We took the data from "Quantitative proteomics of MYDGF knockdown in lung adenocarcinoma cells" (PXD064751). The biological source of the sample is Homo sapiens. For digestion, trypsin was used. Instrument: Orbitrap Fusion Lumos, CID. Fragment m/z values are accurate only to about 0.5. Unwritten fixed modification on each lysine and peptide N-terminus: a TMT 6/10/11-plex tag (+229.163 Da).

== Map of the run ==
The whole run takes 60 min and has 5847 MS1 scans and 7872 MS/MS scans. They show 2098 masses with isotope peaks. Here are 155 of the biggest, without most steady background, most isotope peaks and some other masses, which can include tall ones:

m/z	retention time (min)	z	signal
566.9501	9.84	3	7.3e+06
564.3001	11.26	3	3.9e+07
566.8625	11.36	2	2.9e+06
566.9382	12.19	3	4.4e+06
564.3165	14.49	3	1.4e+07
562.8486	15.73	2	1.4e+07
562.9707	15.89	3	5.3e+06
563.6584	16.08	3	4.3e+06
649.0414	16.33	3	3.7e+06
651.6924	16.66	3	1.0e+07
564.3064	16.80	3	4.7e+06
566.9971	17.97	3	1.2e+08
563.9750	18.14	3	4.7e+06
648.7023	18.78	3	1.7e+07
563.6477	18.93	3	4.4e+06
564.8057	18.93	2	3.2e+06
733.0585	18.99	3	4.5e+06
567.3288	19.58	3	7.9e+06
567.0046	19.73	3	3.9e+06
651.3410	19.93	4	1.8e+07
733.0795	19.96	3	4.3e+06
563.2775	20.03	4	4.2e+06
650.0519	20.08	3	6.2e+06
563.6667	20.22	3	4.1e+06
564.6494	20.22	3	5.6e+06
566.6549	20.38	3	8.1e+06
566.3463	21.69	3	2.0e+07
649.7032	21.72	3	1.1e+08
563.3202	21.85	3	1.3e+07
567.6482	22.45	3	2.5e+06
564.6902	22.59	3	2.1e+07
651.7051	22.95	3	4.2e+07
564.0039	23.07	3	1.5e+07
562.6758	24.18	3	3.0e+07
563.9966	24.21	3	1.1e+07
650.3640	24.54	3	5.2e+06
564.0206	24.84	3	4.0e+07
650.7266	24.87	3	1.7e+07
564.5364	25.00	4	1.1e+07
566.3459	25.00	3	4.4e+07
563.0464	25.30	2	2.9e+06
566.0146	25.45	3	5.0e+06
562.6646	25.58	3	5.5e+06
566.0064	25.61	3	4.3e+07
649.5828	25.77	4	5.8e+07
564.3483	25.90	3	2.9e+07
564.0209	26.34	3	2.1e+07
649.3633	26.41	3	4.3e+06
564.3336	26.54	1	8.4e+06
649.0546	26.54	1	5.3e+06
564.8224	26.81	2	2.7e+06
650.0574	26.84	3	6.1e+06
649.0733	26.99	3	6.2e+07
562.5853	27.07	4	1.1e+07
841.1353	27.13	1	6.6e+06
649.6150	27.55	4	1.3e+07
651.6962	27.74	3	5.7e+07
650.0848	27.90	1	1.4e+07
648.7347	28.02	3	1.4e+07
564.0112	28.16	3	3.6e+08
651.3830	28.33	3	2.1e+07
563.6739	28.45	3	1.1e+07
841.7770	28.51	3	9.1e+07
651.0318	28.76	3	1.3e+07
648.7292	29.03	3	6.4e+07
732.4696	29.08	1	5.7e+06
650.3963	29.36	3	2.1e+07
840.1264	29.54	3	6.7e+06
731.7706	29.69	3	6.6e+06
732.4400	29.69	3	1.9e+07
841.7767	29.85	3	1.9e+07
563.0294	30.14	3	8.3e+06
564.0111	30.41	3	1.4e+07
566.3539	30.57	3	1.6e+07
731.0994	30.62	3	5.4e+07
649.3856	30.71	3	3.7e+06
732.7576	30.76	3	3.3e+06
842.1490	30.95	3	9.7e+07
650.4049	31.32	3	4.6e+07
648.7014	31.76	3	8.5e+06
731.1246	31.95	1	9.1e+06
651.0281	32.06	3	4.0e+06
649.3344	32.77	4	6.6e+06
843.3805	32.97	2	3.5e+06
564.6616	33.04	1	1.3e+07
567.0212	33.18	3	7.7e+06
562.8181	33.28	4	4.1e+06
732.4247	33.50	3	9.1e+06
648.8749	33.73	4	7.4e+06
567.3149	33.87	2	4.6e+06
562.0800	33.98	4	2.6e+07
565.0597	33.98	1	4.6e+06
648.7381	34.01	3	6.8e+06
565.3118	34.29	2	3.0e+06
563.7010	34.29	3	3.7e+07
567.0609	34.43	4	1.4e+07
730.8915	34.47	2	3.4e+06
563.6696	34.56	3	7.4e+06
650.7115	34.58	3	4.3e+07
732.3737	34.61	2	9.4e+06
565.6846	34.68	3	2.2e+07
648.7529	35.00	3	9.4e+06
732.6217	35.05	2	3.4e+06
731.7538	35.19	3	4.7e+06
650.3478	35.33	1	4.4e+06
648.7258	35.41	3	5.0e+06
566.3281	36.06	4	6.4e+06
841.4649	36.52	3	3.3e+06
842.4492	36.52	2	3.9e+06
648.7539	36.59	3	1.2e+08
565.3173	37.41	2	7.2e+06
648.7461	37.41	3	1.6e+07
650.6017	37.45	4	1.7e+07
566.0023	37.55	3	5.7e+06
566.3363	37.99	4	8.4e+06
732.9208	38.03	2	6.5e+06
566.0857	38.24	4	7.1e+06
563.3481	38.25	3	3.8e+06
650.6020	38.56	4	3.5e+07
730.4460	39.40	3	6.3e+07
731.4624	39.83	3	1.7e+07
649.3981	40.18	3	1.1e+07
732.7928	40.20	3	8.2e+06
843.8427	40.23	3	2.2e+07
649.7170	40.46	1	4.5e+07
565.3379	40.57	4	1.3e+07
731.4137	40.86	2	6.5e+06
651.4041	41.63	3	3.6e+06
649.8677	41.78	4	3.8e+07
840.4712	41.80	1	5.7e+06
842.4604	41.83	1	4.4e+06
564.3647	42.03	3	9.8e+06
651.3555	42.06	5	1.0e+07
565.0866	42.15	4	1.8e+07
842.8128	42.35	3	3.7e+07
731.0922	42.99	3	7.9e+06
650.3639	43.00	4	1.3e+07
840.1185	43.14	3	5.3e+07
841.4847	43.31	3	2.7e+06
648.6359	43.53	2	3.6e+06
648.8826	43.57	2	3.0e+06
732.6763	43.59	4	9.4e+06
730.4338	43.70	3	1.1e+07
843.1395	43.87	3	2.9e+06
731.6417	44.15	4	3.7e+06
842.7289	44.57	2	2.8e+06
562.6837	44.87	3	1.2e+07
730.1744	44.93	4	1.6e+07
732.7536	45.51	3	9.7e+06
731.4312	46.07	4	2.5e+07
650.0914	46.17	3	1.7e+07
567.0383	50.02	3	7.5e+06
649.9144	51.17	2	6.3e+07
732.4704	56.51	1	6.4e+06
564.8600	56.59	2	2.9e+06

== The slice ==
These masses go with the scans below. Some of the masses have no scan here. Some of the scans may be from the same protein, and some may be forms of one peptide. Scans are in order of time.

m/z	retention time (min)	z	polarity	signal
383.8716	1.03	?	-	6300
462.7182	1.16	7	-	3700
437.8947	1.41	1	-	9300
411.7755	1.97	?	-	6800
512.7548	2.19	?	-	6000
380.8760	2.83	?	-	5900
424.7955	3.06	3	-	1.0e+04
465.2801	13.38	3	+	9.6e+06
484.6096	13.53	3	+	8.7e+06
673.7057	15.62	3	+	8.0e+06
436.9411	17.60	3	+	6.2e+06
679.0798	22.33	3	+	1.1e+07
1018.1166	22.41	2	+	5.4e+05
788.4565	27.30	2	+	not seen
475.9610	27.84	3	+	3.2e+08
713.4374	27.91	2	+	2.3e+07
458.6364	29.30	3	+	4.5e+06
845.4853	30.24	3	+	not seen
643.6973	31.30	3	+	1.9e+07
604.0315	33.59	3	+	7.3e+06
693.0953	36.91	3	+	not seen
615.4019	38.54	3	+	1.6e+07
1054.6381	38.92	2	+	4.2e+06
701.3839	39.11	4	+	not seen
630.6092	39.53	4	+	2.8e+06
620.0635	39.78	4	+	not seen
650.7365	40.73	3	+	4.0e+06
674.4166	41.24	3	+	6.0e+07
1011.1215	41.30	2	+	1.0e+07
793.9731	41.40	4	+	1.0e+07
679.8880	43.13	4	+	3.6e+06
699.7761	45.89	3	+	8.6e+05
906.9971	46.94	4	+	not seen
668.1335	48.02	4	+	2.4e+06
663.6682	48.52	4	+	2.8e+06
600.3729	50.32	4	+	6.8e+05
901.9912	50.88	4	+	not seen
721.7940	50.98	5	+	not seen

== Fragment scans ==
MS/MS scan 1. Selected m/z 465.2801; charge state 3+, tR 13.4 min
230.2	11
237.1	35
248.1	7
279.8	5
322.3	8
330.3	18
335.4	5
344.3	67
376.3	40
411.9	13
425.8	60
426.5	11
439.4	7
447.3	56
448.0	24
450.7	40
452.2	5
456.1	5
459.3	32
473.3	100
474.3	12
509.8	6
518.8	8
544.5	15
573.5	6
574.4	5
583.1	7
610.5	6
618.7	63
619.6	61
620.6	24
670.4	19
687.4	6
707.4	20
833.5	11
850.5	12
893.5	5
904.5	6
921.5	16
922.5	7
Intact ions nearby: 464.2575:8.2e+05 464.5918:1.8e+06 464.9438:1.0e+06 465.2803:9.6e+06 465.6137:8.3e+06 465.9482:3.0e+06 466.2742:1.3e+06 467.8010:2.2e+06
Peak annotations: {"376.3": "y1 +K", "473.3": "y2 +P", "237.1": "y2 2+", "544.5": "y3 +A", "707.4": "y4 +Y", "279.8": "b3 2+ +RAT", "687.4": "b4 +E", "344.3": "b4 2+", "850.5": "b5 +Y", "425.8": "b5 2+", "921.5": "b6 +A", "509.8": "b7 2+ +P", "439.4": "b2-H2O", "833.5": "b5-NH3", "904.5": "b6-NH3", "459.3": "precursor-H2O 3+", "474.3": "y2 isotope", "922.5": "b6 isotope"}
Potential peptides:
- RATEYAPK, probability 98%
Protein: Small ribosomal subunit protein mS31 (MRPS31, Q92665)

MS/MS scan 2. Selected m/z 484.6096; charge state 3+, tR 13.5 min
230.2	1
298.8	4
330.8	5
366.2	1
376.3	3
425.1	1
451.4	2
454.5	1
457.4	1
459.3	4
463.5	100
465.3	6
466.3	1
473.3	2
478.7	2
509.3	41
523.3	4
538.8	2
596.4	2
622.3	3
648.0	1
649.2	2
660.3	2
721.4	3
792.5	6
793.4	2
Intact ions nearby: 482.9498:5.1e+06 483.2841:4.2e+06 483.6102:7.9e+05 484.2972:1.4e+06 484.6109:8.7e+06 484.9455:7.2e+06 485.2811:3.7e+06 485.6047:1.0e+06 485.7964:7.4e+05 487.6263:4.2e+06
Peak annotations: {"376.3": "y1 +K", "523.3": "y2 +M(ox)", "330.8": "y3 2+ +H", "622.3": "b3 +TYQ", "721.4": "b4 +V", "792.5": "b5 +A", "465.3": "b6 2+ +H", "478.7": "precursor-H2O 3+", "793.4": "b5 isotope"}
Potential peptides:
- TYQVAHM(ox)K, probability 90%
Protein: Multidrug resistance-associated protein 1 (ABCC1, P33527)

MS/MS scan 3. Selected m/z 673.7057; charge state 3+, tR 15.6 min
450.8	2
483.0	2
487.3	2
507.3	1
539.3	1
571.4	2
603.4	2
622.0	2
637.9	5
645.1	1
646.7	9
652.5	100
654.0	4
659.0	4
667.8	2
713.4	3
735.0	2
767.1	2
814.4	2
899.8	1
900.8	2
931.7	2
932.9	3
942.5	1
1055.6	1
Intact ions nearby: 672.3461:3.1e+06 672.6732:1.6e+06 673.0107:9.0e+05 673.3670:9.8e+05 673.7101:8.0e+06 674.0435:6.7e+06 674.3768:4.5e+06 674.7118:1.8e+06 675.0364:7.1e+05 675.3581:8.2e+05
Peak annotations: {"713.4": "y6", "814.4": "y7 +T", "942.5": "y8 +Q", "1055.6": "y9 +I", "483.0": "b4 2+", "654.0": "b7 2+ +IQT"}
Potential peptides:
- KM(ox)TEIQTPENTPR, probability 90%
Protein: Structural maintenance of chromosomes protein 4 (SMC4, Q9NTJ3)

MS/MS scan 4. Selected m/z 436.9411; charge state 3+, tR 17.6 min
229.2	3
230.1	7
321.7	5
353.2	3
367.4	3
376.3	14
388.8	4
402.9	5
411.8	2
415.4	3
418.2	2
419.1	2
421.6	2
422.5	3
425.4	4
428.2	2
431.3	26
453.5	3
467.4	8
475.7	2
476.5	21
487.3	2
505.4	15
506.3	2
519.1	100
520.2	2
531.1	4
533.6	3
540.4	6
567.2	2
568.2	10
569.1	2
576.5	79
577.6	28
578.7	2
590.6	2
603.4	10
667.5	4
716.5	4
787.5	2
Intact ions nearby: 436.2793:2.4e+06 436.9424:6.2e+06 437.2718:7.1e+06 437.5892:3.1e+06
Peak annotations: {"376.3": "y1 +K", "505.4": "y2 +E", "576.5": "y3 +A", "367.4": "b4 2+", "402.9": "b5 2+ +A", "467.4": "b6 2+ +E", "487.3": "y2-H2O", "603.4": "b3-NH3", "431.3": "precursor-H2O 3+", "506.3": "y2 isotope", "577.6": "y3 isotope"}
Potential peptides:
- ARYLAEK, probability 95%
Protein: Elongation factor 2 (EEF2, P13639)

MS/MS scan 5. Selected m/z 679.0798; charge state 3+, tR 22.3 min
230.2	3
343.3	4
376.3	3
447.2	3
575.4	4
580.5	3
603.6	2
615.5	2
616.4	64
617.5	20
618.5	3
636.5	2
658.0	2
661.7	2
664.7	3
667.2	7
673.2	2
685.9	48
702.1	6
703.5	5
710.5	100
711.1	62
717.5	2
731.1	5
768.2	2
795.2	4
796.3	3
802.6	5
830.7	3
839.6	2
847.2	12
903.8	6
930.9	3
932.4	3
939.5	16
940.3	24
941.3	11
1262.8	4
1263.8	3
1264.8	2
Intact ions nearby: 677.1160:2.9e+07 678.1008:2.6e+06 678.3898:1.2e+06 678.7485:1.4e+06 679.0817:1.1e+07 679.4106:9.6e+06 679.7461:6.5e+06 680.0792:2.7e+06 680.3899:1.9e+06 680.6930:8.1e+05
Peak annotations: {"376.3": "y1 +K", "447.2": "y2 +A", "575.4": "y3 +Q", "703.5": "y4 +Q", "802.6": "y5 +V", "580.5": "y6 2+ +K", "710.5": "y8 2+ +PY", "847.2": "y11 2+ +TGD", "343.3": "b1 +I", "616.4": "b4 +TGD", "667.2": "b8 2+", "731.1": "b9 2+ +Q", "795.2": "b10 2+ +Q", "830.7": "b11 2+ +A"}
Potential peptides:
- ITGDPYKVQQAK, probability 99%
Protein: Far upstream element-binding protein 1 (FUBP1, Q96AE4)

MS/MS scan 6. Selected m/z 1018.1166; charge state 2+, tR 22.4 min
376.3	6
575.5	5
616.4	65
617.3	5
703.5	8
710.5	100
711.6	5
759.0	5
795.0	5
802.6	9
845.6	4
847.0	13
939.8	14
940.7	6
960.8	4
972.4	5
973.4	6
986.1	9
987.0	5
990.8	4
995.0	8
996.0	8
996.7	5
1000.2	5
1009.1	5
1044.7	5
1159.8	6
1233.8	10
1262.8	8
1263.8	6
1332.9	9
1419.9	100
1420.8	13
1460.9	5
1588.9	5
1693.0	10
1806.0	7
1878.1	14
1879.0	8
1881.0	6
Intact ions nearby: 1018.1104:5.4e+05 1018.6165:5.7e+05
The same neutral mass as scan 5, at another charge and at about the same time. Recurring here: that scan's b4, b10 2+, y1, y3, y4, y5, y8 2+ and y11 2+.
Peak annotations: {"376.3": "y1 +K", "575.5": "y3 +QA", "703.5": "y4 +Q", "802.6": "y5 +V", "1159.8": "y6 +K", "1419.9": "y8 +PY", "710.5": "y8 2+", "1693.0": "y11 +TGD", "847.0": "y11 2+", "616.4": "b4", "1233.8": "b7 +PYK", "1332.9": "b8 +V", "1460.9": "b9 +Q", "1588.9": "b10 +Q", "795.0": "b10 2+", "759.0": "y9-H2O 2+", "1009.1": "precursor-H2O 2+", "617.3": "b4 isotope", "1420.8": "y8 isotope"}
Potential peptides:
- ITGDPYKVQQAK, probability 99%
Protein: Far upstream element-binding protein 1 (FUBP1, Q96AE4)

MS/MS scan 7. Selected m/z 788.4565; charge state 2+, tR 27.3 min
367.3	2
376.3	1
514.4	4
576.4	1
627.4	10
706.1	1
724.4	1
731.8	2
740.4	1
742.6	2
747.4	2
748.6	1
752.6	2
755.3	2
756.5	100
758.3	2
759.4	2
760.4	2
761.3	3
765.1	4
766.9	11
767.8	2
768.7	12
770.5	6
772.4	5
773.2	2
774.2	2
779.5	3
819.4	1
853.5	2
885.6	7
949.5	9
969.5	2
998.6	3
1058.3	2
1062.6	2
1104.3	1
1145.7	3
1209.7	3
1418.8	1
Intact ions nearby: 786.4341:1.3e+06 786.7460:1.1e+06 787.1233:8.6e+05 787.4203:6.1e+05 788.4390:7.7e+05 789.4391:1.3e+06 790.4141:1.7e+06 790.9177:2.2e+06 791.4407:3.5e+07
Peak annotations: {"376.3": "y1 +K", "576.4": "y3 +LS", "949.5": "y6 +PEM(ox)", "1062.6": "y7 +L", "1209.7": "y8 +F", "367.3": "b1 +H", "514.4": "b2 +F", "627.4": "b3 +L", "724.4": "b4 +P", "853.5": "b5 +E", "779.5": "precursor-H2O 2+"}
Potential peptides:
- HFLPEM(ox)LSK, probability 90%
Protein: Eukaryotic translation initiation factor 4 gamma 2 (EIF4G2, P78344)

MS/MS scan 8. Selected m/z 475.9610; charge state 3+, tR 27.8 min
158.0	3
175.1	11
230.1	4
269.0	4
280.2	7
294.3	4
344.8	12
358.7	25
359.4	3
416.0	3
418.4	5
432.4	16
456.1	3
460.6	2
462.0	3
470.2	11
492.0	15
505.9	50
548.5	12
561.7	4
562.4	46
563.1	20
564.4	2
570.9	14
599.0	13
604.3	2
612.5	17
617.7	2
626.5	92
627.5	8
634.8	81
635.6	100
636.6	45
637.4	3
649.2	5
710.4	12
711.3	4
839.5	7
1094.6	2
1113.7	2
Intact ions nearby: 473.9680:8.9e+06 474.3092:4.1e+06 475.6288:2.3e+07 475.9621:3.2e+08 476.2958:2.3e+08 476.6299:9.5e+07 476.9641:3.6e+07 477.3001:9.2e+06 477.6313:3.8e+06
Peak annotations: {"175.1": "y1 +R", "710.4": "y5", "839.5": "y6 +E", "294.3": "b1 2+ +K", "358.7": "b2 2+ +E", "432.4": "b3 2+ +F", "505.9": "b4 2+ +F", "562.4": "b5 2+ +L", "626.5": "b6 2+ +Q", "470.2": "precursor-H2O 3+", "711.3": "y5 isotope"}
Potential peptides:
- KEFFLQR, probability 99%
Protein: Phosphoribosylformylglycinamidine synthase (PFAS, O15067)

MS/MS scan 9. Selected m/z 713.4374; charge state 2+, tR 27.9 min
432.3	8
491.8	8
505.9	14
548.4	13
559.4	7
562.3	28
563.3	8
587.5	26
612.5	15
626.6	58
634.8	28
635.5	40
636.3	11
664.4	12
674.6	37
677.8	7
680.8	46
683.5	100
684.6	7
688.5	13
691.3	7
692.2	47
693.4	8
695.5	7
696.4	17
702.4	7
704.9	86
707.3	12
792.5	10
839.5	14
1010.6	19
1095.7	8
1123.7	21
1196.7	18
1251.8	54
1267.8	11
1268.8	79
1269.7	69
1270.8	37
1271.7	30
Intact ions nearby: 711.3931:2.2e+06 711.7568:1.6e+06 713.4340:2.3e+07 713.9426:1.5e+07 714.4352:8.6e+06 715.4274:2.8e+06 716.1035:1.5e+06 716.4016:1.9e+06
Same neutral mass as scan 8, at another charge and at about the same time. The peaks in common include scan 8's b4 2+, b5 2+, b6 2+ and y6.
Peak annotations: {"839.5": "y6", "587.5": "b1 +K", "1010.6": "b4 +EFF", "505.9": "b4 2+", "1123.7": "b5 +L", "562.3": "b5 2+", "1251.8": "b6 +Q", "626.6": "b6 2+", "693.4": "y5-NH3", "559.4": "a1", "688.5": "a2", "1095.7": "a5", "704.9": "precursor-H2O 2+"}
Potential peptides:
- KEFFLQR, probability 95%
Protein: Phosphoribosylformylglycinamidine synthase (PFAS, O15067)

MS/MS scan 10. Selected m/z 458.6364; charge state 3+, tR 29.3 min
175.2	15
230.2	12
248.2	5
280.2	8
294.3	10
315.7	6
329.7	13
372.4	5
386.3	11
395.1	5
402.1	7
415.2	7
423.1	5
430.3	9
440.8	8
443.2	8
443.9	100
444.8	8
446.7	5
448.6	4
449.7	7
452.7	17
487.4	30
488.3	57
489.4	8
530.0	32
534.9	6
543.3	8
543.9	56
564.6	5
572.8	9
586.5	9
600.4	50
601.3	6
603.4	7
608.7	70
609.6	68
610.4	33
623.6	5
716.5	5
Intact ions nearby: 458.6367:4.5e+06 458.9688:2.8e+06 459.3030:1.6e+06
Peak annotations: {"175.2": "y1 +R", "488.3": "y4 +SIL", "603.4": "y5 +D", "716.5": "y6 +L", "294.3": "b1 2+ +K", "329.7": "b2 2+ +A", "386.3": "b3 2+ +L", "443.9": "b4 2+ +D", "487.4": "b5 2+ +S", "543.9": "b6 2+ +I", "600.4": "b7 2+ +L", "452.7": "precursor-H2O 3+", "489.4": "y4 isotope"}
Potential peptides:
- KALDSILR, probability 99%
Protein: Protein furry homolog-like (FRYL, O94915)

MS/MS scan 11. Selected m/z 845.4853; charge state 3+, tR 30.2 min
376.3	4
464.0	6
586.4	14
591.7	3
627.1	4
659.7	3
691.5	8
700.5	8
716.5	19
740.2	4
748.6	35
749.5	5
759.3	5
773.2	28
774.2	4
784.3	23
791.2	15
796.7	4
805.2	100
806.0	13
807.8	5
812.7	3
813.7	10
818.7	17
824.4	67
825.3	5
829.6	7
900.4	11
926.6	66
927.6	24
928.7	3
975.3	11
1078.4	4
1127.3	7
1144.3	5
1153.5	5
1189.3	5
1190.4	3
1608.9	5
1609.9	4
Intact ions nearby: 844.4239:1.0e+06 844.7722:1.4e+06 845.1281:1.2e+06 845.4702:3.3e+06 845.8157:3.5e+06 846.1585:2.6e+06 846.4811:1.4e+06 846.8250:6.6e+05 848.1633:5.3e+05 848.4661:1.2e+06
Peak annotations: {"376.3": "y1 +K", "586.4": "y3 +PL", "700.5": "y4 +N", "829.6": "y5 +E", "926.6": "y6 +P", "464.0": "y6 2+", "627.1": "b7 2+", "691.5": "b8 2+ +E", "748.6": "b9 2+ +N", "1608.9": "b10 +I", "805.2": "b10 2+", "975.3": "b13 2+ +PEN", "927.6": "y6 isotope", "1609.9": "b10 isotope"}
Potential peptides:
- NYKVM(ox)AAENIPENPLK, probability 99%
Protein: Signal transducer and activator of transcription 1-alpha/beta (STAT1, P42224)

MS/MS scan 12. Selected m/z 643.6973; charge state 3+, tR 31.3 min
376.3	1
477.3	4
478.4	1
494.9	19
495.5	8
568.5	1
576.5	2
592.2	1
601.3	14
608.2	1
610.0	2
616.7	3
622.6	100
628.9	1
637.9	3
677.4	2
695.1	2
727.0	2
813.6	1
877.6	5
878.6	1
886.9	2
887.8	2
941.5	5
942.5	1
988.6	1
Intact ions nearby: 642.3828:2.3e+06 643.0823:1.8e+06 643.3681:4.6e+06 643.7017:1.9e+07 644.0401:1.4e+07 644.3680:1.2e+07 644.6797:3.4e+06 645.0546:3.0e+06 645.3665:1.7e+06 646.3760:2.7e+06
Peak annotations: {"477.3": "y2 +TK", "576.5": "y3 +V", "941.5": "y6 +M(ox)M(ox)A", "988.6": "b6", "494.9": "b6 2+", "677.4": "b9 2+ +M(ox)M(ox)A", "727.0": "b10 2+ +V", "637.9": "precursor-H2O 3+", "478.4": "y2 isotope", "942.5": "y6 isotope"}
Potential peptides:
- RLNIFDM(ox)M(ox)AVTK, probability 90%
Protein: Small ribosomal subunit protein mS31 (MRPS31, Q92665)

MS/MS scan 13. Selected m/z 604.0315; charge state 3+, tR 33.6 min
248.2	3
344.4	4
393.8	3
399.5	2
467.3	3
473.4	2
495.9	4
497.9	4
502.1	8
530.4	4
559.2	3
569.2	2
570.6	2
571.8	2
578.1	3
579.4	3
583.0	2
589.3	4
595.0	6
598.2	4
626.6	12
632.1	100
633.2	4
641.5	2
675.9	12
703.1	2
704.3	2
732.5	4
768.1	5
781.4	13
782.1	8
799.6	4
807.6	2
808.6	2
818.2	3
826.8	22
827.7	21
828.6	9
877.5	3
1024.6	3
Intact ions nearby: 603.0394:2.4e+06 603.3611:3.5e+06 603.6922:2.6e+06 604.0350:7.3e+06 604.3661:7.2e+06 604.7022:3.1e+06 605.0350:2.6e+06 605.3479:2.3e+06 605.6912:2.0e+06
Peak annotations: {"559.2": "y5", "877.5": "y8 +GFN", "1024.6": "y9 +F", "393.8": "b4 2+", "467.3": "b5 2+ +F", "495.9": "b6 2+ +G", "626.6": "b8 2+ +FN", "675.9": "b9 2+ +V", "732.5": "b10 2+ +I", "768.1": "b11 2+ +A"}
Potential peptides:
- KGAAFGFNVIATR, probability 90%
Protein: Proteasome adapter and scaffold protein ECM29 (ECPAS, Q5VYK3)

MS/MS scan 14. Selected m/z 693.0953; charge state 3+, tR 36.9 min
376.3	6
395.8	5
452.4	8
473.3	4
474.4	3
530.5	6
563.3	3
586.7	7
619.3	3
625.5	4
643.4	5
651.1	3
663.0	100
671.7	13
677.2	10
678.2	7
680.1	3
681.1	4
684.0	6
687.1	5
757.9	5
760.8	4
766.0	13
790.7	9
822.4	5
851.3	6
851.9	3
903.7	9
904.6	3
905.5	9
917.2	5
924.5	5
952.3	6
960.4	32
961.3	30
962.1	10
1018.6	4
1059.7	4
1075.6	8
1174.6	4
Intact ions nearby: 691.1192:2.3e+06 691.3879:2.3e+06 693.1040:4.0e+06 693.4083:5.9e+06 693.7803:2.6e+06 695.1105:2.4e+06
Peak annotations: {"376.3": "y1 +K", "790.7": "y3 +GK", "395.8": "y3 2+", "903.7": "y4 +I", "452.4": "y4 2+", "1059.7": "y6 +GV", "530.5": "y6 2+", "563.3": "b3 +GFE", "905.5": "b6 +NVE", "1018.6": "b7 +L", "1075.6": "b8 +G", "1174.6": "b9 +V", "904.6": "y4 isotope"}
Potential peptides:
- GFENVELGVIGKK, probability 99%
Protein: Protein FAM177A1 (FAM177A1, Q8N128)

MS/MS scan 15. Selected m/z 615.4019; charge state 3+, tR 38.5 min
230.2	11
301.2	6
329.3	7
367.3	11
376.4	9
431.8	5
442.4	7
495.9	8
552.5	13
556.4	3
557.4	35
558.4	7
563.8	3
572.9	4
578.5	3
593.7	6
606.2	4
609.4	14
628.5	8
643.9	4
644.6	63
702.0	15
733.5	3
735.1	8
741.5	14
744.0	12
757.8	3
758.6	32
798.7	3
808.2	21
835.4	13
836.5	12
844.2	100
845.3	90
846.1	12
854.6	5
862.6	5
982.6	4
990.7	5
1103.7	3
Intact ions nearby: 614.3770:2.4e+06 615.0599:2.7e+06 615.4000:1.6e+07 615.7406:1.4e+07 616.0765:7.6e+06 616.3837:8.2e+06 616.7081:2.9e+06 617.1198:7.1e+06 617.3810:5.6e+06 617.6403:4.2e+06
Peak annotations: {"376.4": "y1 +K", "733.5": "y2 +K", "367.3": "y2 2+", "862.6": "y3 +E", "431.8": "y3 2+", "990.7": "y4 +Q", "495.9": "y4 2+", "1103.7": "y5 +I", "552.5": "y5 2+", "644.6": "y7 2+ +AI", "702.0": "y8 2+ +D", "758.6": "y9 2+ +L", "329.3": "b1 +V", "442.4": "b2 +L", "557.4": "b3 +D", "628.5": "b4 +A", "741.5": "b5 +I", "854.6": "b6 +I", "982.6": "b7 +Q", "556.4": "b8 2+ +E", "735.1": "b9 2+ +K", "558.4": "b3 isotope"}
Potential peptides:
- VLDAIIQEKK, probability 99%
Protein: Structural maintenance of chromosomes protein 4 (SMC4, Q9NTJ3)

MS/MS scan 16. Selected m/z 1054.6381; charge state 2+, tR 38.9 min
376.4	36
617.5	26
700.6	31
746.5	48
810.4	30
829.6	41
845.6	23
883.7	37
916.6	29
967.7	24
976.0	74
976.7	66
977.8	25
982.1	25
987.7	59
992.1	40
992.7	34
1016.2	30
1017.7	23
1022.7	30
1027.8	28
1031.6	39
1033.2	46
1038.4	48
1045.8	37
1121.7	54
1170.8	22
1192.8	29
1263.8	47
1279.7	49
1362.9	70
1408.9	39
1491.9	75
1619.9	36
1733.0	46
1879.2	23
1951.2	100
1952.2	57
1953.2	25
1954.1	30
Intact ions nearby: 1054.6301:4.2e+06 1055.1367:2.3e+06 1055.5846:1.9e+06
Peak annotations: {"376.4": "y1 +K", "617.5": "y3 +QL", "746.5": "y4 +E", "845.6": "y5 +V", "916.6": "y6 +A", "987.7": "y7 +A", "1279.7": "y9 +YE", "1408.9": "y10 +E", "883.7": "y11 2+ +K", "700.6": "b2 +LK", "829.6": "b3 +E", "992.7": "b4 +Y", "1121.7": "b5 +E", "1192.8": "b6 +A", "1263.8": "b7 +A", "1362.9": "b8 +V", "1491.9": "b9 +E", "1619.9": "b10 +Q", "810.4": "b10 2+", "1733.0": "b11 +L", "1045.8": "precursor-H2O 2+"}
Potential peptides:
- LKEYEAAVEQLK, probability 99%
Protein: ATPase family AAA domain-containing protein 3A (ATAD3A, Q9NVI7) (or a close relative)

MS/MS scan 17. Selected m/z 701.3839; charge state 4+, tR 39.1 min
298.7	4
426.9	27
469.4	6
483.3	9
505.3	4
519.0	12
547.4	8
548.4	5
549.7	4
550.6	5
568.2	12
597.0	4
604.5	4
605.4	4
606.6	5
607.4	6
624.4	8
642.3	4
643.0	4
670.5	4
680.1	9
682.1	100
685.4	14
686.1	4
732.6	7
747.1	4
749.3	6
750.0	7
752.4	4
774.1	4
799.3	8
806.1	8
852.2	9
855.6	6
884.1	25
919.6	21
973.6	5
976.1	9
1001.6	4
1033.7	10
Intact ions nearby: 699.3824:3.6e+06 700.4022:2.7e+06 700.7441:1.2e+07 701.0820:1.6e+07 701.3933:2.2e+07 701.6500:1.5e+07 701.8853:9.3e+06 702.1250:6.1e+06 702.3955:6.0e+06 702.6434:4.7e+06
Peak annotations: {"682.1": "y9 2+", "732.6": "y10 2+ +T", "806.1": "y11 2+ +M(ox)", "855.6": "y12 2+ +V", "884.1": "y13 2+ +G", "919.6": "y14 2+ +A", "976.1": "y15 2+ +I", "1033.7": "y16 2+ +D", "624.4": "b3 +WAH", "426.9": "b5 2+ +LD", "483.3": "b6 2+ +I", "519.0": "b7 2+ +A", "547.4": "b8 2+ +G", "597.0": "b9 2+ +V", "670.5": "b10 2+ +M(ox)"}
Potential peptides:
- WAHLDIAGVM(ox)TNKDEVPYLR, probability 99%
Protein: Cytosol aminopeptidase (LAP3, P28838)

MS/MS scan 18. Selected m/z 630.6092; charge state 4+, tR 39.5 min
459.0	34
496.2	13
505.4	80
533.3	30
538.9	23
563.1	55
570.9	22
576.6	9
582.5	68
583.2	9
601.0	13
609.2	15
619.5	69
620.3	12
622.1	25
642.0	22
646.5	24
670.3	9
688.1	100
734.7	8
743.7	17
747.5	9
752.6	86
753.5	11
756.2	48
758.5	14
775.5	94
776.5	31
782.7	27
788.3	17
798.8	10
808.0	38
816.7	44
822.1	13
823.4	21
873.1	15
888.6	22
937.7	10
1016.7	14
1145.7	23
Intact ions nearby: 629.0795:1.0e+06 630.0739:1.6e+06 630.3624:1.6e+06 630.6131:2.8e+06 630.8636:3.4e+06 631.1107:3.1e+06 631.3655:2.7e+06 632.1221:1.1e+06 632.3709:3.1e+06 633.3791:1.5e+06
Peak annotations: {"563.1": "y7 2+", "619.5": "y8 2+ +L", "688.1": "y9 2+ +H", "459.0": "y9 3+", "752.6": "y10 2+ +E", "816.7": "y11 2+ +Q", "873.1": "y12 2+ +L", "582.5": "y12 3+", "937.7": "y13 2+ +E", "533.3": "b3 +FGV", "646.5": "b4 +L", "775.5": "b5 +E", "888.6": "b6 +L", "1016.7": "b7 +Q", "1145.7": "b8 +E", "642.0": "b9 2+ +H", "756.2": "b11 2+ +LD", "782.7": "b16 3+", "505.4": "a3 or y6 2+", "776.5": "b5 isotope"}
Potential peptides:
- FGVLELQEHLDTYNVKR, probability 99%
Protein: Protein furry homolog-like (FRYL, O94915)

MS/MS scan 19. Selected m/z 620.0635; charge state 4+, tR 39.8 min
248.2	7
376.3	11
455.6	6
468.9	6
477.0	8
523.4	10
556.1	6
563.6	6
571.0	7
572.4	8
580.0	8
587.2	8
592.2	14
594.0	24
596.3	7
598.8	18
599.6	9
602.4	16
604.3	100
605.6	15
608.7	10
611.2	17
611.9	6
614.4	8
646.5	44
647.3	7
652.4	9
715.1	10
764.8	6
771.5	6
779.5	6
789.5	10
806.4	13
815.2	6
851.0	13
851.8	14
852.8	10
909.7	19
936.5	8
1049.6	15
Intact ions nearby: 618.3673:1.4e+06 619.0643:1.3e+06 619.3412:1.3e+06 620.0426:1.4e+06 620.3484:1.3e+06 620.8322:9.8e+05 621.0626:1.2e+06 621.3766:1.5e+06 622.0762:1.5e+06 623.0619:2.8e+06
Peak annotations: {"376.3": "y1 +K", "523.4": "y2 +M(ox)", "646.5": "y8 2+", "715.1": "y9 2+ +H", "477.0": "y9 3+", "1049.6": "b7", "594.0": "b8 2+ +H", "909.7": "b13 2+", "652.4": "b14 3+ +H", "789.5": "y4 or b5", "936.5": "y5 or b6"}
Potential peptides:
- EEFT(-h2o)AFLHPEEFEHM(ox)K, probability 35%
- EE(-h2o)FTAFLHPEEFEHM(ox)K, probability 25%
- E(-h2o)EFTAFLHPEEFEHM(ox)K, probability 25%
Positional isomers that this scan does not fully resolve.
Protein: Reticulocalbin-1 (RCN1, Q15293)

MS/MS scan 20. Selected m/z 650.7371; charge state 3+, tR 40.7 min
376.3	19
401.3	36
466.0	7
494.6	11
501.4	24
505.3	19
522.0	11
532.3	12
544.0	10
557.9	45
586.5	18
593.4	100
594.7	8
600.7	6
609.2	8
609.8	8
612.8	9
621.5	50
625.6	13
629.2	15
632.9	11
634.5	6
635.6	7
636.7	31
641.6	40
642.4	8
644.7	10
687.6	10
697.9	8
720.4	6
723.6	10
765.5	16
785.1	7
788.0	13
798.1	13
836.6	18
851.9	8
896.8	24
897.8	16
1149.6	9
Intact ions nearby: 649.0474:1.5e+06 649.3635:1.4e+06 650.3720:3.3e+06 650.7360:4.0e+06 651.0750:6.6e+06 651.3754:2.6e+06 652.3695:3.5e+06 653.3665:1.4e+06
Peak annotations: {"376.3": "y1 +K", "505.3": "y2 +Q(deam)", "765.5": "y4 +LF", "836.6": "y5 +A", "1149.6": "y8 +EAI", "632.9": "y9 2+ +D", "401.3": "b3 2+ +KVD", "466.0": "b4 2+ +E", "501.4": "b5 2+ +A", "557.9": "b6 2+ +I", "593.4": "b7 2+ +A", "723.6": "b9 2+ +LF", "788.0": "b10 2+ +Q(deam)", "634.5": "y3-H2O", "635.6": "y3-NH3", "644.7": "precursor-H2O 3+"}
Potential peptides:
- KVDEAIALFQ(deam)K, probability 99%
Protein: Valine--tRNA ligase (VARS1, P26640)

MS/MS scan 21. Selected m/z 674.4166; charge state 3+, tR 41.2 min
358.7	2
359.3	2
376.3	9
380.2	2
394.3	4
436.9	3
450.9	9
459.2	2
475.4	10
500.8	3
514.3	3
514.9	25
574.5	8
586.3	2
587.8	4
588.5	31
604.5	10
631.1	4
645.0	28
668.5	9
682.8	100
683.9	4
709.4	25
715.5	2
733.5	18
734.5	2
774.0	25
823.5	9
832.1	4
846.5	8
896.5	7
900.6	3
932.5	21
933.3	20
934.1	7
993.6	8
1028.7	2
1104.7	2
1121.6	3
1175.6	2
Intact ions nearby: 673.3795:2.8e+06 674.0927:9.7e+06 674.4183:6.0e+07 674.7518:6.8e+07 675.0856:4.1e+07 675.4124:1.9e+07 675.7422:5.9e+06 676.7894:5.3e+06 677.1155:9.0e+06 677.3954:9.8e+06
Peak annotations: {"376.3": "y1 +K", "475.4": "y2 +V", "604.5": "y3 +E", "733.5": "y4 +E", "846.5": "y5 +L", "993.6": "y6 +F", "1121.6": "y7 +Q", "832.1": "y10 2+ +KAL", "394.3": "b3 2+ +EKA", "900.6": "b4 +L", "450.9": "b4 2+", "1028.7": "b5 +Q", "514.9": "b5 2+", "588.5": "b6 2+ +F", "709.4": "b8 2+ +LE", "774.0": "b9 2+ +E", "715.5": "y4-H2O", "668.5": "precursor-H2O 3+", "734.5": "y4 isotope"}
Potential peptides:
- EKALQFLEEVK, probability 99%
Protein: T-complex protein 1 subunit zeta (CCT6A, P40227)

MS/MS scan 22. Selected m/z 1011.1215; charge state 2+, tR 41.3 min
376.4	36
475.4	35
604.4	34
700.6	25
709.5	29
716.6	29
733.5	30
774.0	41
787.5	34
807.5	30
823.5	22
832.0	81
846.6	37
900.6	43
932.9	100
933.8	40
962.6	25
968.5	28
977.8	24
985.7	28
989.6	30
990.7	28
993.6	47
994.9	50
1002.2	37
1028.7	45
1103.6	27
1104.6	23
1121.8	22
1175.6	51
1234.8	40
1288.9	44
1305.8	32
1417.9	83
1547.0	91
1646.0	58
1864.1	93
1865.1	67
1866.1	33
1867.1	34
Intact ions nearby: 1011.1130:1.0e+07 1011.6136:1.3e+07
The same neutral mass as scan 21, in a different charge state and at about the same time. Shared peaks include scan 21's y1, y2, y3, y4, y5, y6, y7 and y10 2+.
Peak annotations: {"376.4": "y1 +K", "475.4": "y2 +V", "604.4": "y3 +E", "733.5": "y4 +E", "846.6": "y5 +L", "993.6": "y6 +F", "1121.8": "y7 +Q", "1234.8": "y8 +L", "1305.8": "y9 +A", "832.0": "y10 2+ +K", "716.6": "b2 +EK", "787.5": "b3 +A", "900.6": "b4 +L", "1028.7": "b5 +Q", "1175.6": "b6 +F", "1288.9": "b7 +L", "1417.9": "b8 +E", "709.5": "b8 2+", "1547.0": "b9 +E", "774.0": "b9 2+", "1646.0": "b10 +V", "1103.6": "y7-H2O", "700.6": "b8-H2O 2+", "1002.2": "precursor-H2O 2+"}
Potential peptides:
- EKALQFLEEVK, probability 99%
Protein: T-complex protein 1 subunit zeta (CCT6A, P40227)

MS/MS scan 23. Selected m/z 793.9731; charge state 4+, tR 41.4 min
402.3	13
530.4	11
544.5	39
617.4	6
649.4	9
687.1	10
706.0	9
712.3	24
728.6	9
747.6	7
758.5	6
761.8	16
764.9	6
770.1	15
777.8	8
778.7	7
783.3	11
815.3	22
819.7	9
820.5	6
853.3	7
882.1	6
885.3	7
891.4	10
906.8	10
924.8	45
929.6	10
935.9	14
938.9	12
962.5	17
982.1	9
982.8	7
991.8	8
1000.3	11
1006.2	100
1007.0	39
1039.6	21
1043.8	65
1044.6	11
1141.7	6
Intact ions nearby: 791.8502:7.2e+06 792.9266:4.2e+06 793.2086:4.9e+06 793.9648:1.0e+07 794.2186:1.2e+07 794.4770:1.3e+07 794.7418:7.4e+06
Peak annotations: {"728.6": "y7", "1039.6": "y10 +PIT", "882.1": "y16 2+", "938.9": "y17 2+ +L", "1043.8": "y19 2+ +PI", "815.3": "y20 3+ +K", "924.8": "y23 3+ +TNI", "402.3": "b2 +GD", "617.4": "b4 +TN", "544.5": "b6 2+ +IK", "649.4": "b8 2+ +PI", "706.0": "b9 2+ +L", "770.1": "b10 2+ +Q", "819.7": "b11 2+ +V", "906.8": "b21 3+", "935.9": "b22 3+ +S", "929.6": "y17-H2O 2+ or b22-H2O 3+"}
Potential peptides:
- GDTNIKPILQVINIRPITTGNSPPR, probability 99%
Protein: Replication protein A 70 kDa DNA-binding subunit (RPA1, P27694)

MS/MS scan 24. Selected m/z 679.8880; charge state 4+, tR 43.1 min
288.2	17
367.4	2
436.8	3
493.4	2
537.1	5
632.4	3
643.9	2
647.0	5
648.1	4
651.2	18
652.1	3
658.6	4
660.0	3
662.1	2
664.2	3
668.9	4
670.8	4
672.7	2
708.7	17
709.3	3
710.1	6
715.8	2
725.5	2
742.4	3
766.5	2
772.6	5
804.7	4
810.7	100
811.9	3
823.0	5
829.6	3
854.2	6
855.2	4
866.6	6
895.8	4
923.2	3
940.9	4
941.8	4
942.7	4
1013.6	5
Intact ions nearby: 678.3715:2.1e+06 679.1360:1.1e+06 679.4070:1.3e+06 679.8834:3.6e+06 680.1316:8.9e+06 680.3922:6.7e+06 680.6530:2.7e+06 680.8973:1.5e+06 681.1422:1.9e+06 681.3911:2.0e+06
Peak annotations: {"288.2": "y2 +LR", "823.0": "y13 2+", "866.6": "y14 2+ +S", "923.2": "y15 2+ +L", "829.6": "b14 2+", "810.7": "b18 3+", "742.4": "b4-NH3", "651.2": "b10 2+ or y9 2+", "708.7": "y10 2+ or b11 2+"}
Potential peptides:
- REPFLLSGGDDGALKIWDLR, probability 99%
Protein: Glutamate-rich WD repeat-containing protein 1 (GRWD1, Q9BQ67)

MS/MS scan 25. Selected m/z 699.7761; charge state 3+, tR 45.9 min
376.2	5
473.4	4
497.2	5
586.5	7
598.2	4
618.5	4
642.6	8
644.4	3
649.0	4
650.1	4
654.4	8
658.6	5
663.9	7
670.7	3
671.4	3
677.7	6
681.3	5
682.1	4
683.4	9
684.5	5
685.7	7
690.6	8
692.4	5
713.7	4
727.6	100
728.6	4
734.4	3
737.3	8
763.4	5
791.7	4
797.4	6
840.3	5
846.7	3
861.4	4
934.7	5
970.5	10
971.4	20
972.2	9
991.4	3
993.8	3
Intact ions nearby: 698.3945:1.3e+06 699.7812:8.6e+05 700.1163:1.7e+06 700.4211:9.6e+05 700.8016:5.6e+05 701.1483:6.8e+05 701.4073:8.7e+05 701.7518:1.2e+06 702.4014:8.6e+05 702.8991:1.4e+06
Peak annotations: {"376.2": "y1 +K", "846.7": "y3 +LK", "993.8": "y4 +F", "727.6": "y8 2+", "644.4": "b4", "991.4": "b7 +FLS", "683.4": "b10 2+ +IFL"}
Potential peptides:
- TAQNFLSIFLKK, probability 98%
Protein: Nipped-B-like protein (NIPBL, Q6KC79)

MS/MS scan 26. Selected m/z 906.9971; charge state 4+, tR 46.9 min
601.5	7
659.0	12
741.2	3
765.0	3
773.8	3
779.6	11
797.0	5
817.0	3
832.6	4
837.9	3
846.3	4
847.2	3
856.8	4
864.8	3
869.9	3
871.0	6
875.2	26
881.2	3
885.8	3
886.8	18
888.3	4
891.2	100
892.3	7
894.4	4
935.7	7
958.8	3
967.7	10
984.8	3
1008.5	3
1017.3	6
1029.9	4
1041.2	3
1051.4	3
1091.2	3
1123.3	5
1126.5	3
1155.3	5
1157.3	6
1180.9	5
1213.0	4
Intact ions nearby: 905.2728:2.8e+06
Peak annotations: {"967.7": "y15 2+", "1017.3": "y16 2+ +V", "1155.3": "y18 2+ +M(ox)E", "659.0": "b10 2+"}
Potential peptides:
- RLFAQLAGDDM(ox)EVSATELM(ox)NILNKVVTR, probability 90%
Protein: Calpain small subunit 1 (CAPNS1, P04632)

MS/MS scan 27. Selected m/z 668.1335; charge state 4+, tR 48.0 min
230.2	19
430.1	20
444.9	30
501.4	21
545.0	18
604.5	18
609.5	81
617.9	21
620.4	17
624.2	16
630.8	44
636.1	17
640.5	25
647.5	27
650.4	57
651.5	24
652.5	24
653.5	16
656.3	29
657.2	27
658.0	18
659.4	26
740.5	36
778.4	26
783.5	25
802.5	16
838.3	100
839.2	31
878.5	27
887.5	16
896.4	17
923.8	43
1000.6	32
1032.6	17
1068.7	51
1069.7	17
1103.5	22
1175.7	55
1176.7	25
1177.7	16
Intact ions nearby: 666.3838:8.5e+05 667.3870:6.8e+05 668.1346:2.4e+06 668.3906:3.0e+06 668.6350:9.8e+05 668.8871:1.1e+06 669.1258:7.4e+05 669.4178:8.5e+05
Peak annotations: {"783.5": "y6", "896.4": "y7 +L", "1068.7": "y9 +AT", "444.9": "b4 2+", "501.4": "b5 2+ +I", "545.0": "b6 2+ +S", "609.5": "b7 2+ +E", "887.5": "b12 2+", "740.5": "b16 3+", "778.4": "b17 3+ +L", "878.5": "y7-H2O or b12-H2O 2+", "1069.7": "y9 isotope"}
Potential peptides:
- ATEKISEDLRATLNAFLYR, probability 99%
Protein: ATPase family AAA domain-containing protein 3A (ATAD3A, Q9NVI7) (or a close relative)

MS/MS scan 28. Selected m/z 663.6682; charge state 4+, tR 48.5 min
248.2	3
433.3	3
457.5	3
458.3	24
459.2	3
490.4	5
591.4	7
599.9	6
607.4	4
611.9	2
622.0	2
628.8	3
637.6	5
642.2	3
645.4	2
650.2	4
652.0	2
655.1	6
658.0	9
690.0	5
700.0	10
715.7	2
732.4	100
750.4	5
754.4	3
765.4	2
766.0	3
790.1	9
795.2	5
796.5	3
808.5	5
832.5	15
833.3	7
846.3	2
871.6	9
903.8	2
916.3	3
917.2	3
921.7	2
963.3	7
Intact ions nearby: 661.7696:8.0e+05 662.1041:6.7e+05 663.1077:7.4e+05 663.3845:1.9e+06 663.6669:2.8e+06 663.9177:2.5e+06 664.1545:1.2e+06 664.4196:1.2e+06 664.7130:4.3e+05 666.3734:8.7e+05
Peak annotations: {"645.4": "y3 +LRK", "715.7": "y11 2+", "808.5": "y13 2+ +GE", "963.3": "y16 2+ +PVL", "732.4": "y18 3+ +LR", "458.3": "b2 +ID", "690.0": "b11 2+", "795.2": "b13 2+ +PI", "459.2": "b2 isotope"}
Potential peptides:
- IDLRPVLGEGVPILASFLRK, probability 90%
Protein: Cullin-associated NEDD8-dissociated protein 1 (CAND1, Q86VP6)

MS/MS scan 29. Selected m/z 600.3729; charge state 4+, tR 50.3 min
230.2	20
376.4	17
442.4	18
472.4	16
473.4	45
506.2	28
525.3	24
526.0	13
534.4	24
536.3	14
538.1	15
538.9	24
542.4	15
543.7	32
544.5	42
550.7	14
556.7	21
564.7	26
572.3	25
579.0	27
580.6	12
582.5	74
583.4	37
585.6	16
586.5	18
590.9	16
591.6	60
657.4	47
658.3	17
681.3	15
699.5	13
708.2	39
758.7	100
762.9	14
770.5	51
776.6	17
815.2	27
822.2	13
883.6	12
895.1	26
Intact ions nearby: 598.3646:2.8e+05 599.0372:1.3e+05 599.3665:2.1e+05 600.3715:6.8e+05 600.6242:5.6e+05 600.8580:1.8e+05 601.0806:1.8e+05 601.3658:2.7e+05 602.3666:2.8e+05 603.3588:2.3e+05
Peak annotations: {"376.4": "y1 +K", "473.4": "y2 +P", "544.5": "y7 2+", "708.2": "y10 2+ +TIL", "472.4": "y10 3+", "758.7": "y11 2+ +T", "506.2": "y11 3+", "815.2": "y12 2+ +I", "586.5": "b3 +INE", "657.4": "b4 +A", "770.5": "b5 +L", "883.6": "b6 +I", "895.1": "b14 2+", "534.4": "b8-H2O 2+", "590.9": "b9-H2O 2+", "543.7": "b8 2+ or y12 3+", "658.3": "b4 isotope"}
Potential peptides:
- INEALITTILHLLNHPK, probability 99%
Protein: Rapamycin-insensitive companion of mTOR (RICTOR, Q6R327)

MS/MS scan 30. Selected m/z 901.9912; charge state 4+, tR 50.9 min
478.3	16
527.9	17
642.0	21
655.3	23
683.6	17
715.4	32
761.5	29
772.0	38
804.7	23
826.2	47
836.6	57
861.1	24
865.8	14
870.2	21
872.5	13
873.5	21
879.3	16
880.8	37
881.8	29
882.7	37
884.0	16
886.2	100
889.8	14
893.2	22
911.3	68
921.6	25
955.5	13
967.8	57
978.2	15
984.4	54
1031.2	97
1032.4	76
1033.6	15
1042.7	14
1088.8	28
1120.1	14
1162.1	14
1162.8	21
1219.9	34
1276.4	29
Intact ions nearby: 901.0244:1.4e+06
Peak annotations: {"761.5": "y9 2+", "826.2": "y10 2+ +E", "882.7": "y11 2+ +I", "911.3": "y12 2+ +G", "967.8": "y13 2+ +L", "1088.8": "y15 2+ +IE", "1162.1": "y16 2+ +M(ox)", "1219.9": "y17 2+ +D", "1276.4": "y18 2+ +L", "984.4": "y21 3+ +YHV", "655.3": "b3 +M(ox)YD", "955.5": "b5 +YH", "478.3": "b5 2+", "527.9": "b6 2+ +V", "642.0": "b8 2+ +LD", "715.4": "b9 2+ +M(ox)", "772.0": "b10 2+ +I", "836.6": "b11 2+ +E", "893.2": "b12 2+ +L", "921.6": "b13 2+ +G", "978.2": "b14 2+ +I", "1042.7": "b15 2+ +E", "884.0": "b12-H2O 2+"}
Potential peptides:
- M(ox)YDYHVLDM(ox)IELGIENFVSLKDIK, probability 99%
Protein: Ribosome production factor 2 homolog (RPF2, Q9H7B2)

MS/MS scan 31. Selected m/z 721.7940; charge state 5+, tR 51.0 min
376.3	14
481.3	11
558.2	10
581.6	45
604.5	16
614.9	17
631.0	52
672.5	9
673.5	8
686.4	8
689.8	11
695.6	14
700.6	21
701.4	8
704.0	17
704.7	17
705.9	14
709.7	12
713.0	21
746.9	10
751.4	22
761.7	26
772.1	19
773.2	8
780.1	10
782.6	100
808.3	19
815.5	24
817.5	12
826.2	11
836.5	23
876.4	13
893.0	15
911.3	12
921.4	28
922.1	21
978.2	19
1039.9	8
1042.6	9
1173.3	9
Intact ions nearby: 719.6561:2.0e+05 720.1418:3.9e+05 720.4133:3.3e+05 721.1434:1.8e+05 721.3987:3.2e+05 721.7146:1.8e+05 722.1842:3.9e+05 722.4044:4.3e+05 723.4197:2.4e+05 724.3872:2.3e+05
The same neutral mass as scan 30, at another charge and at about the same time. Recurring here: scan 30's b11 2+, b12 2+, b13 2+, b14 2+, b15 2+, y9 2+, y10 2+ and y12 2+.
Peak annotations: {"376.3": "y1 +K", "604.5": "y3 +DI", "481.3": "y4 2+ +K", "581.6": "y6 2+ +SL", "631.0": "y7 2+ +V", "704.7": "y8 2+ +F", "761.7": "y9 2+ +N", "826.2": "y10 2+ +E", "911.3": "y12 2+ +GI", "772.1": "b10 2+", "836.5": "b11 2+ +E", "893.0": "b12 2+ +L", "921.4": "b13 2+ +G", "978.2": "b14 2+ +I", "1042.6": "b15 2+ +E", "1173.3": "b17 2+ +NF"}
Potential peptides:
- M(ox)YDYHVLDM(ox)IELGIENFVSLKDIK, probability 99%
Protein: Ribosome production factor 2 homolog (RPF2, Q9H7B2)

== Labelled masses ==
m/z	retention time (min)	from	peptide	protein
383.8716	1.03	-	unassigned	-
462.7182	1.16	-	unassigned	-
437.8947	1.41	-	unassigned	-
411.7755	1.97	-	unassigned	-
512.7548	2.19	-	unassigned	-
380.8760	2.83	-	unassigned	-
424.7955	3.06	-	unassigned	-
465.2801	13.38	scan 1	RATEYAPK	MRPS31
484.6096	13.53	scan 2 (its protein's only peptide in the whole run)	TYQVAHM(ox)K	ABCC1 (rests on one peptide)
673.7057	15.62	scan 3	KM(ox)TEIQTPENTPR	SMC4
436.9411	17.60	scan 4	ARYLAEK	EEF2
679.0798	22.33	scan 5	ITGDPYKVQQAK	FUBP1
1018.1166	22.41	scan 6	ITGDPYKVQQAK	FUBP1
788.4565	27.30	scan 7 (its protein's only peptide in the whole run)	HFLPEM(ox)LSK	EIF4G2 (rests on one peptide)
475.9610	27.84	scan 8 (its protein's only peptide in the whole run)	KEFFLQR	PFAS (rests on one peptide)
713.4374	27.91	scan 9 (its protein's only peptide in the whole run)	KEFFLQR	PFAS (rests on one peptide)
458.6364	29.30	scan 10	KALDSILR	FRYL
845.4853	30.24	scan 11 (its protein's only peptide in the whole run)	NYKVM(ox)AAENIPENPLK	STAT1 (rests on one peptide)
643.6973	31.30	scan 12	RLNIFDM(ox)M(ox)AVTK	MRPS31
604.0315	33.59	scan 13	KGAAFGFNVIATR	ECPAS
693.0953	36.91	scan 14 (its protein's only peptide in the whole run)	GFENVELGVIGKK	FAM177A1 (rests on one peptide)
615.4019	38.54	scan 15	VLDAIIQEKK	SMC4
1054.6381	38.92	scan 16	LKEYEAAVEQLK	ATAD3A (or a close relative)
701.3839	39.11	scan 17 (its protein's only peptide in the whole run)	WAHLDIAGVM(ox)TNKDEVPYLR	LAP3 (rests on one peptide)
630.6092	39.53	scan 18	FGVLELQEHLDTYNVKR	FRYL
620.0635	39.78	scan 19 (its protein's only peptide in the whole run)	EEFT(-h2o)AFLHPEEFEHM(ox)K (site uncertain)	RCN1 (rests on one peptide)
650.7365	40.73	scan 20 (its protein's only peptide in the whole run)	KVDEAIALFQ(deam)K	VARS1 (rests on one peptide)
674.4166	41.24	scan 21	EKALQFLEEVK	CCT6A
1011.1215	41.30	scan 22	EKALQFLEEVK	CCT6A
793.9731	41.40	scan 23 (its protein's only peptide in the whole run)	GDTNIKPILQVINIRPITTGNSPPR	RPA1 (rests on one peptide)
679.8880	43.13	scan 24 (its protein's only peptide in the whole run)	REPFLLSGGDDGALKIWDLR	GRWD1 (rests on one peptide)
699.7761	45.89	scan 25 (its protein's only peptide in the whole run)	TAQNFLSIFLKK	NIPBL (rests on one peptide)
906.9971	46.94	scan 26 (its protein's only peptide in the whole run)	RLFAQLAGDDM(ox)EVSATELM(ox)NILNKVVTR	CAPNS1 (rests on one peptide)
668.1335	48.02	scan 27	ATEKISEDLRATLNAFLYR	ATAD3A (or a close relative)
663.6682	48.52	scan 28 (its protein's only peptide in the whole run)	IDLRPVLGEGVPILASFLRK	CAND1 (rests on one peptide)
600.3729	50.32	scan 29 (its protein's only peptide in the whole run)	INEALITTILHLLNHPK	RICTOR (rests on one peptide)
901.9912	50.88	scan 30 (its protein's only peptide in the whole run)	M(ox)YDYHVLDM(ox)IELGIENFVSLKDIK	RPF2 (rests on one peptide)
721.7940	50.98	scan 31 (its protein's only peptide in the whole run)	M(ox)YDYHVLDM(ox)IELGIENFVSLKDIK	RPF2 (rests on one peptide)

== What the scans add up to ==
- Scans 1 and 12: 2 peptides of Small ribosomal subunit protein mS31 (MRPS31, Q92665). These scans cover residues 138-145 and 255-266 of its 395 residues.
- Scans 3 and 15: 2 peptides of Structural maintenance of chromosomes protein 4 (SMC4, Q9NTJ3). These scans cover residues 599-608 and 680-692 of its 1288 residues.
- Scans 10 and 18: 2 peptides of Protein furry homolog-like (FRYL, O94915). These scans cover residues 513-520 and 2777-2793 of its 3013 residues.
- Scans 16 and 27: 2 peptides of ATPase family AAA domain-containing protein 3A (ATAD3A, Q9NVI7). These scans cover residues 93-104 and 421-439 of its 586 residues. Each could also come from a close relative.